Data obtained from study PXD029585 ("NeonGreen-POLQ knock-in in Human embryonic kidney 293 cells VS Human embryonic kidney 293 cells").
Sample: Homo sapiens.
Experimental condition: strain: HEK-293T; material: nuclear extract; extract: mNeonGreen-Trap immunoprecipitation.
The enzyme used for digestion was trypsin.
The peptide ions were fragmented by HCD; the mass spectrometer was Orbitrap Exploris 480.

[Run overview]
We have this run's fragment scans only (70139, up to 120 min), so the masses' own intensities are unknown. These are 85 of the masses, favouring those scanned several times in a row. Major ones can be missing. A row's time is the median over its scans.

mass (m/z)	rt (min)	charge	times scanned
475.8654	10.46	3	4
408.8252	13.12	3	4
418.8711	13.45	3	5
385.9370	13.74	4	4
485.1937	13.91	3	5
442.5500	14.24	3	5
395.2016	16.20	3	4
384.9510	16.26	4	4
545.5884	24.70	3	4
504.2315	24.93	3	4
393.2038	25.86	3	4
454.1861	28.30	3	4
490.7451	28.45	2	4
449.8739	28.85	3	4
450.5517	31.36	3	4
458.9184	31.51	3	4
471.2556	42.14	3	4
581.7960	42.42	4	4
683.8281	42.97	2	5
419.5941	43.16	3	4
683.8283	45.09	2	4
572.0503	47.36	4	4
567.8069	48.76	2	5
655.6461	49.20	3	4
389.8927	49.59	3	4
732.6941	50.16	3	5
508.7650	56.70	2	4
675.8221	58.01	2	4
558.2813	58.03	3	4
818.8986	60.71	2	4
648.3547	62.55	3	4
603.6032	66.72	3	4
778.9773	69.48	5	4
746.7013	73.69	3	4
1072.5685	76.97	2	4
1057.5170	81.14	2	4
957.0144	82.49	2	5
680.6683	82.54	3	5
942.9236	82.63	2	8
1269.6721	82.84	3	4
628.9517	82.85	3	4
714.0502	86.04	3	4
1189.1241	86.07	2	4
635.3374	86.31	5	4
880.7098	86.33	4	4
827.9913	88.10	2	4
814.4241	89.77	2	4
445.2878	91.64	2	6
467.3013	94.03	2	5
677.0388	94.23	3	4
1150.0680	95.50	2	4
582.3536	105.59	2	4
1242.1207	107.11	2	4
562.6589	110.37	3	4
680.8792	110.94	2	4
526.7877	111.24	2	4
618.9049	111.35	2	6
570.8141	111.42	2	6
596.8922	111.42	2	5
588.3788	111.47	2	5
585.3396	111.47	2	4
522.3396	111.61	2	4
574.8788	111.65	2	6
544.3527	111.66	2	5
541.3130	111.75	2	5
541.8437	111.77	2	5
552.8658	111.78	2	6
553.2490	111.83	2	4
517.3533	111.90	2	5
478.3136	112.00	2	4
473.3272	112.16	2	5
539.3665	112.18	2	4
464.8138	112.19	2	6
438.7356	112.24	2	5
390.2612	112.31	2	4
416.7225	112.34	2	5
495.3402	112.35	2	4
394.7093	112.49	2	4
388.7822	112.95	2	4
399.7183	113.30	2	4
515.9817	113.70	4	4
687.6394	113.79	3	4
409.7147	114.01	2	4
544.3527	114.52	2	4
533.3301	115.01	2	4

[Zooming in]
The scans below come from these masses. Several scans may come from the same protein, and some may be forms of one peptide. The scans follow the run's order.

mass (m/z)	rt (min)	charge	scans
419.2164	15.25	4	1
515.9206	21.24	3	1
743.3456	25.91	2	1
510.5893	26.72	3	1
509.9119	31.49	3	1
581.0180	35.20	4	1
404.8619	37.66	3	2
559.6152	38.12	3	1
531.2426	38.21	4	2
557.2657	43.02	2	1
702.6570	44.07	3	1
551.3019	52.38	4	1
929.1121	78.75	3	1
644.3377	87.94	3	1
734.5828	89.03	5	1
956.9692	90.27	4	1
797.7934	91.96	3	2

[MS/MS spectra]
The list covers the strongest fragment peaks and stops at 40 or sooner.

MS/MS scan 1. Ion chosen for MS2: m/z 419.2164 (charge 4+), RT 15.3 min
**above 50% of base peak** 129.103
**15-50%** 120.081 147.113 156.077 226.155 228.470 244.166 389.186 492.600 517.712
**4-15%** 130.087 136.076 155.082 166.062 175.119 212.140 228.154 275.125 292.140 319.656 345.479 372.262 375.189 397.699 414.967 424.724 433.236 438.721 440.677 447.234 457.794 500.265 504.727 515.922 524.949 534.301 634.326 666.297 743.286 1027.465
Leading candidate: KGEADRHVFDM[+15.9949]KPK [99%]
From: GTP-binding protein 4 (GTPBP4, Q9BZE4)
Annotation: 120.081 F immonium, 129.103 y_1-18, 130.087 y_1-17, 147.113 y_1, 226.155 y_2-18, 244.166 y_2, 372.262 y_3, 389.186 b_7-17^2+, 397.699 b_7^2+, 438.721 b_8-17^2+, 447.234 b_8^2+, 515.922 y_13^3+, 634.326 y_5

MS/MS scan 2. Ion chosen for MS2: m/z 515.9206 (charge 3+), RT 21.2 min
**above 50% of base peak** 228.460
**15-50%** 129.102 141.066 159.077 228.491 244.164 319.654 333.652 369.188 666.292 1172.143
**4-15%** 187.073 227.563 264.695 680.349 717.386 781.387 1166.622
Leading candidate: GEADRHVFDM[+15.9949]KPK [90%]
From: GTP-binding protein 4 (GTPBP4, Q9BZE4)
Annotation: 129.102 y_1-18, 159.077 a_2, 187.073 b_2, 244.164 y_2, 333.652 b_6^2+, 666.292 b_6, 680.349 y_11^2+, 781.387 y_6

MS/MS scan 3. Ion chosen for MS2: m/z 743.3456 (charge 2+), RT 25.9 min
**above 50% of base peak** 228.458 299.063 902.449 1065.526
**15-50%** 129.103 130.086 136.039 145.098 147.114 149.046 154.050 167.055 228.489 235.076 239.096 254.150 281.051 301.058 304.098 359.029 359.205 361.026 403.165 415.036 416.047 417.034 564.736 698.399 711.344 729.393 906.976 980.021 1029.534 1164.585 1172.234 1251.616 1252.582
Leading candidate: SM[+15.9949]SVYCTPNKPSR [99%]
From: Sarcoplasmic/endoplasmic reticulum calcium ATPase 2 (ATP2A2, P16615)
Annotation: 235.076 b_2, 304.098 b_3-18, 359.205 y_3, 403.165 b_4-18, 698.399 y_6, 711.344 precursor-64^2+, 902.449 y_8, 1065.526 y_9, 1164.585 y_10, 1251.616 y_11

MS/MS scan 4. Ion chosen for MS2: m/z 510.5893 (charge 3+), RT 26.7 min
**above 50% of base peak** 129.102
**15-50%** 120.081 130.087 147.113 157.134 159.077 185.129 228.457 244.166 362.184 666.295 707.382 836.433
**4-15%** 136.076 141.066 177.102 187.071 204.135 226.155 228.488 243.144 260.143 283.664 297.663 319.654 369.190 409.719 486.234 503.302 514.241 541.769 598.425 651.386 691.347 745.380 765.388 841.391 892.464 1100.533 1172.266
Compared with scan 2, this peptide measures about 15.99 Da lighter. The peaks in common include that scan's b_2, b_6 and y_2. Shifted by that mass: scan 2's y_6 to 765.388.
Leading candidate: GEADRHVFDMKPK [99%]
From: GTP-binding protein 4 (GTPBP4, Q9BZE4)
Annotation: 120.081 F immonium, 129.102 y_1-18, 130.087 y_1-17, 147.113 y_1, 159.077 a_2, 187.071 b_2, 226.155 y_2-18, 244.166 y_2, 503.302 y_4, 514.241 b_9^2+, 666.295 b_6, 765.388 y_6

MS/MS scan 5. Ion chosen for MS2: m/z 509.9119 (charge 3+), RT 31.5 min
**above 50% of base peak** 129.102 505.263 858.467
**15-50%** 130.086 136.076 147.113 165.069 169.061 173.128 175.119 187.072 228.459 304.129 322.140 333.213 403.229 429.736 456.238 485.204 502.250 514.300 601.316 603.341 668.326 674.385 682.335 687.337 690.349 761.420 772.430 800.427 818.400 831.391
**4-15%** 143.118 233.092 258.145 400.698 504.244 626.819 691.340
Leading candidate: M[+15.9949]QGEAHPSASLIDR [99%]
From: Transmembrane protein 209 (TMEM209, Q96SK2)
Annotation: 175.119 y_1, 403.229 y_3, 429.736 y_8^2+, 504.244 precursor-17^3+, 603.341 y_5, 626.819 y_12^2+, 674.385 y_6, 682.335 y_13-17^2+, 761.420 y_7, 858.467 y_8
Probably co-isolated: RLTDSNLKVPEEK, 3+, precursor 510.28. Ions: 147.113 y_1, 502.250 y_4, 601.316 y_5, 687.337 b_6, 800.427 b_7

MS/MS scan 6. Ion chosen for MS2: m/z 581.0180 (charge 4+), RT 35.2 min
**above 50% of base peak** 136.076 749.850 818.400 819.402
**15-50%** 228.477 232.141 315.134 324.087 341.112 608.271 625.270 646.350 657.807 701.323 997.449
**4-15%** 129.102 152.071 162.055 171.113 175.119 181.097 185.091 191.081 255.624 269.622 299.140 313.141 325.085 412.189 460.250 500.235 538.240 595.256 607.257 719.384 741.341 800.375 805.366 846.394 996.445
Leading candidate: ERDHSPTPSVFNSDEERYR [90%]
From: Pre-mRNA 3'-end-processing factor FIP1 (FIP1L1, Q6UN15)
Annotation: 136.076 Y immonium, 175.119 y_1, 185.091 int SP, 269.622 b_4^2+, 313.141 b_5^2+, 412.189 b_7^2+, 500.235 y_12^3+, 538.240 b_4, 607.257 b_5-18, 608.271 y_9^2+, 625.270 b_5, 657.807 y_10^2+, 701.323 y_11^2+, 741.341 y_12-17^2+, 749.850 y_12^2+, 800.375 y_13^2+, 805.366 b_7-18

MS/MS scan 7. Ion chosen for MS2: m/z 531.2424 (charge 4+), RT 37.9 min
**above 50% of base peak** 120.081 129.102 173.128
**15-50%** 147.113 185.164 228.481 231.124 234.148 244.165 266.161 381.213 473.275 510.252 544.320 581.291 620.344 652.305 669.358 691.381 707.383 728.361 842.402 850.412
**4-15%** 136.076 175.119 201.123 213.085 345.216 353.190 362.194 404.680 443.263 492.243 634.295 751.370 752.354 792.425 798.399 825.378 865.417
Leading candidate: SLGVDM[+15.9949]DDKDDAHYAVQAR [90%]
From: GTP-binding protein 4 (GTPBP4, Q9BZE4)
Annotation: 136.076 Y immonium, 173.128 a_2, 175.119 y_1, 201.123 b_2, 544.320 y_5, 707.383 y_6
Probably co-isolated: KHPDSSVNFAEFSK, 3+, precursor 531.60. Ions: 147.113 y_1, 266.161 b_2, 381.213 y_3, 510.252 y_4, 581.291 y_5, 652.305 b_6, 728.361 y_6, 751.370 b_7, 842.402 y_7, 865.417 b_8

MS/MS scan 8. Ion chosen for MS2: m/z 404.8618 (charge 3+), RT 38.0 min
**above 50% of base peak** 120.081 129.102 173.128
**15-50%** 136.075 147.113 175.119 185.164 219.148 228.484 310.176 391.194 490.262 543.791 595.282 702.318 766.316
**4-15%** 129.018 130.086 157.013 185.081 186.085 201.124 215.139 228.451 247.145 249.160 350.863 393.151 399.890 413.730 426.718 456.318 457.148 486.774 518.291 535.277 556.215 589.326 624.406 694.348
Leading candidate: SLFVGHM[+15.9949]DYK [90%]
From: GTP-binding protein 4 (GTPBP4, Q9BZE4)
Annotation: 120.081 F immonium, 129.102 y_1-18, 130.086 y_1-17, 136.075 Y immonium, 147.113 y_1, 173.128 a_2, 201.124 b_2, 310.176 y_2, 457.148 int GHM[+15.9949]D, 702.318 y_6-64, 766.316 y_6

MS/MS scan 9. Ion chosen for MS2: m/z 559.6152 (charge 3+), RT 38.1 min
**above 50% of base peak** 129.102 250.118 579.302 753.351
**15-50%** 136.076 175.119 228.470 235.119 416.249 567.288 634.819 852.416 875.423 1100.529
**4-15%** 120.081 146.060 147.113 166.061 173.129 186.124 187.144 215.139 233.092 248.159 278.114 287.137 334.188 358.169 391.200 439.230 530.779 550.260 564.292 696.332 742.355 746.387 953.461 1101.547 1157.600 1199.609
Leading candidate: NYLEPGKECVQPATK [99%]
From: Sarcoplasmic/endoplasmic reticulum calcium ATPase 2 (ATP2A2, P16615)
Annotation: 129.102 y_1-18, 136.076 Y immonium, 147.113 y_1, 248.159 y_2, 250.118 a_2, 278.114 b_2, 391.200 b_3, 416.249 y_4, 530.779 y_10^2+, 579.302 y_11^2+, 634.819 y_12-18^2+, 746.387 y_7, 875.423 y_8, 1157.600 y_11

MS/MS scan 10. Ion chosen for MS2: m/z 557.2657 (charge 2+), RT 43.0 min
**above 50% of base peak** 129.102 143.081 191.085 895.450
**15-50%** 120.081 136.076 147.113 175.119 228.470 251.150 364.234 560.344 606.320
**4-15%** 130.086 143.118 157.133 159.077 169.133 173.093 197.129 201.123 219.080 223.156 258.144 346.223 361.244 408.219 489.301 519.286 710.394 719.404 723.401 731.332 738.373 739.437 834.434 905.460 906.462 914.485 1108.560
Leading candidate: SMGDYAQTLK [99%]
From: Transmembrane protein 209 (TMEM209, Q96SK2)
Annotation: 129.102 y_1-18, 130.086 y_1-17, 136.076 Y immonium, 147.113 y_1, 191.085 a_2, 219.080 b_2, 361.244 y_3, 489.301 y_4, 560.344 y_5, 723.401 y_6, 895.450 y_8
Probably co-isolated: HLLPVTTADLSSKER, 3+, precursor 556.31. Ions: 175.119 y_1, 251.150 b_2, 364.234 b_3, 519.286 y_4, 606.320 y_5, 719.404 y_6, 834.434 y_7

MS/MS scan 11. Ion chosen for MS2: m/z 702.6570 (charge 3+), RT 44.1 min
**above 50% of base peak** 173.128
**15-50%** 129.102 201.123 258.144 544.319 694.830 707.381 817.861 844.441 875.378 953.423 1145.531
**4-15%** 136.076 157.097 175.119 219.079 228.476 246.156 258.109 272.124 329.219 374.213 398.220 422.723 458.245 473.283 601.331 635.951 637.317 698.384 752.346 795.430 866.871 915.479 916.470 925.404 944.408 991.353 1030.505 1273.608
Compared with scan 7, this peptide measures about 15.99 Da lighter. The peaks in common include that scan's b_2, y_1, y_5 and y_6.
Leading candidate: SLGVDMDDKDDAHYAVQAR [99%]
From: GTP-binding protein 4 (GTPBP4, Q9BZE4)
Annotation: 129.102 int GV-28, 136.076 Y immonium, 157.097 int GV, 173.128 a_2, 175.119 y_1, 201.123 b_2, 246.156 y_2, 258.144 b_3, 272.124 int GVD, 374.213 y_3, 422.723 y_7^2+, 458.245 y_8^2+, 473.283 y_4, 544.319 y_5, 635.951 y_17^3+, 637.317 y_11^2+, 694.830 y_12^2+, 707.381 y_6, 752.346 y_13^2+, 817.861 y_14^2+, 844.441 y_7, 866.871 b_16^2+, 875.378 y_15^2+, 915.479 y_8, 944.408 b_9-17, 953.423 y_17^2+, 1030.505 y_9, 1145.531 y_10

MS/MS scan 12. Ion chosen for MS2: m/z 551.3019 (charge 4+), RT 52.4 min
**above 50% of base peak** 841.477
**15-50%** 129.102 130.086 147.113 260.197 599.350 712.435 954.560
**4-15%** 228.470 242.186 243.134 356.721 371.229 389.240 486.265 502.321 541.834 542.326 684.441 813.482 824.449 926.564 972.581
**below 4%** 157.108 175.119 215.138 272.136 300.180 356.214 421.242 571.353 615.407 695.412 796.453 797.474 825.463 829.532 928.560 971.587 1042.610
Leading candidate: none found

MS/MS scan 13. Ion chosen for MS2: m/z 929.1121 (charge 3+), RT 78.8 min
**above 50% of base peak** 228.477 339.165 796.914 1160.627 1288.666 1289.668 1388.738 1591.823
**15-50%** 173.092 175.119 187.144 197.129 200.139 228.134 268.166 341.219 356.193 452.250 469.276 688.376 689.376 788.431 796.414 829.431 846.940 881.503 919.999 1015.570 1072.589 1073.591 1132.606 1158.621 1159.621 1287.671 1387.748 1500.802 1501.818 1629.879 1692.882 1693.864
Leading candidate: ITAEDCTMEVTPGAEIQDGRFNLFK [60%]
From: Pre-mRNA 3'-end-processing factor FIP1 (FIP1L1, Q6UN15), if the peptide is right
Annotation: 187.144 a_2, 197.129 b_2-18, 268.166 b_3-18, 796.414 y_14^2+, 796.914 y_14^2+ M+1, 846.940 y_15^2+, 881.503 y_7, 1591.823 y_14, 1692.882 y_15

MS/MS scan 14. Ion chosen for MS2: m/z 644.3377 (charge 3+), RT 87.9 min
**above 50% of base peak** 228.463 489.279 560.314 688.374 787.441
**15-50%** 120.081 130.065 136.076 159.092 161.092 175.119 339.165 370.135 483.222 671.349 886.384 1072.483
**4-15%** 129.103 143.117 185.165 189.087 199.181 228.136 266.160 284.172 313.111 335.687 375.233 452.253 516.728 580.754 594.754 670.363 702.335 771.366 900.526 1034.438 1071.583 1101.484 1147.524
Leading candidate: unidentified

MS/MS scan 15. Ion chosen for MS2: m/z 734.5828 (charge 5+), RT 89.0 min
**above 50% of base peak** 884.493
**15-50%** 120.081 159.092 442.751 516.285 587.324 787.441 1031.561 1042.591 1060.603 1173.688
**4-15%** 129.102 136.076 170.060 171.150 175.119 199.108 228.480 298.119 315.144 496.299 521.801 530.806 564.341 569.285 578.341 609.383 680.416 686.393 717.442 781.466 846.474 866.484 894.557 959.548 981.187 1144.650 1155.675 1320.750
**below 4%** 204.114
Leading candidate: WQVVDTPGILDHPLEDRNTIEM[+15.9949]QAITALAHLR [60%]
From: GTP-binding protein 4 (GTPBP4, Q9BZE4), if the peptide is right
Annotation: 159.092 W immonium, 175.119 y_1, 298.119 b_2-17, 315.144 b_2, 496.299 y_4, 609.383 y_5, 680.416 y_6, 781.466 y_7, 894.557 y_8
Probably co-isolated: KSVVGFVELTIFPTVANLNR, 3+, precursor 735.42. Ions: 516.285 y_4, 587.324 y_5, 686.393 y_6, 787.441 y_7, 846.474 b_8, 884.493 y_8, 1031.561 y_9, 1060.603 b_10, 1144.650 y_10, 1173.688 b_11, 1320.750 b_12

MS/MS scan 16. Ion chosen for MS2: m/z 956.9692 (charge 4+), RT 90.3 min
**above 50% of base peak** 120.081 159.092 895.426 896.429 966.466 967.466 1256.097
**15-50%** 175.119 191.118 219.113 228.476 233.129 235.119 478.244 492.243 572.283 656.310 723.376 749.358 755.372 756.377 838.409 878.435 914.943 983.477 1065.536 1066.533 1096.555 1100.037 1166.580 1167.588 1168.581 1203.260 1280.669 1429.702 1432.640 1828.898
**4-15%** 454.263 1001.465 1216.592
Leading candidate: AFPYGNVAFPHLPGSAPSWPSLVDTSKQWDYYAR [90%]
From: Pre-mRNA 3'-end-processing factor FIP1 (FIP1L1, Q6UN15)
Annotation: 120.081 F immonium, 159.092 W immonium, 175.119 y_1, 191.118 a_2, 219.113 b_2, 235.119 int PH, 572.283 y_4, 749.358 b_7, 914.943 y_15^2+, 967.466 b_9, 1001.465 y_7, 1100.037 y_18^2+, 1216.592 y_9, 1256.097 y_22^2+, 1429.702 y_25^2+, 1432.640 y_11, 1828.898 y_15

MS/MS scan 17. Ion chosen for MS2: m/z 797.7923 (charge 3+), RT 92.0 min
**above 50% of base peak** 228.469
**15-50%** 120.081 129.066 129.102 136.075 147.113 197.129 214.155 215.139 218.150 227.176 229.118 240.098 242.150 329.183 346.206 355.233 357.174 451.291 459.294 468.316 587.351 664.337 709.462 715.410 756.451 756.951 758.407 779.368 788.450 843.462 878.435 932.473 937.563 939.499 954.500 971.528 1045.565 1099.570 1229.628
Leading candidate: QILLLQLDLIEQQQQQLQAK [99%]
From: Male-specific lethal 1 homolog (MSL1, Q68DK7)
Annotation: 129.102 y_1-18, 147.113 y_1, 214.155 a_2, 218.150 y_2, 242.150 b_2, 329.183 y_3-17, 346.206 y_3, 355.233 b_3, 357.174 int QLD, 451.291 b_4-17, 459.294 y_4, 468.316 b_4, 587.351 y_5, 709.462 b_6, 715.410 y_6, 843.462 y_7, 937.563 b_8, 954.500 y_8-17, 971.528 y_8

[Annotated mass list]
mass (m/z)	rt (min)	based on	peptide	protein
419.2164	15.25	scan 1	KGEADRHVFDM[+15.9949]KPK	GTPBP4
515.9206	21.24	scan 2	GEADRHVFDM[+15.9949]KPK	GTPBP4
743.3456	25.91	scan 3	SM[+15.9949]SVYCTPNKPSR	ATP2A2
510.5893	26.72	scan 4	GEADRHVFDMKPK	GTPBP4
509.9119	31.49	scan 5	M[+15.9949]QGEAHPSASLIDR	TMEM209
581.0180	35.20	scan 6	ERDHSPTPSVFNSDEERYR	FIP1L1
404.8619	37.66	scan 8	SLFVGHM[+15.9949]DYK	GTPBP4
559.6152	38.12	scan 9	NYLEPGKECVQPATK	ATP2A2
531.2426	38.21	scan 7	SLGVDM[+15.9949]DDKDDAHYAVQAR	GTPBP4
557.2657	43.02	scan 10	SMGDYAQTLK	TMEM209
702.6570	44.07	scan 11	SLGVDMDDKDDAHYAVQAR	GTPBP4
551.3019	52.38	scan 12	no label	-
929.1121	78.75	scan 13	ITAEDCTMEVTPGAEIQDGRFNLFK (uncertain)	FIP1L1, if the peptide is right
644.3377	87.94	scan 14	no label	-
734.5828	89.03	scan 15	WQVVDTPGILDHPLEDRNTIEM[+15.9949]QAITALAHLR (uncertain)	GTPBP4, if the peptide is right
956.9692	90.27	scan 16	AFPYGNVAFPHLPGSAPSWPSLVDTSKQWDYYAR	FIP1L1
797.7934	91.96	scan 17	QILLLQLDLIEQQQQQLQAK	MSL1

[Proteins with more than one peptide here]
- Scans 1, 2, 4, 7, 8 and 11: 4 peptides of GTP-binding protein 4 (GTPBP4, Q9BZE4). These scans cover residues 204-213, 526-544 and 606-619 of its 634 residues. Scan 15 may belong here too.
- Scans 3 and 9: 2 peptides of Sarcoplasmic/endoplasmic reticulum calcium ATPase 2 (ATP2A2, P16615). These scans cover residues 493-505 and 989-1003 of its 1042 residues.
- Scans 5 and 10: 2 peptides of Transmembrane protein 209 (TMEM209, Q96SK2). These scans cover residues 2-15 and 278-287 of its 561 residues.
- Scans 6 and 16: 2 peptides of Pre-mRNA 3'-end-processing factor FIP1 (FIP1L1, Q6UN15). These scans cover residues 423-456 and 488-506 of its 594 residues. Scan 13 may belong here too.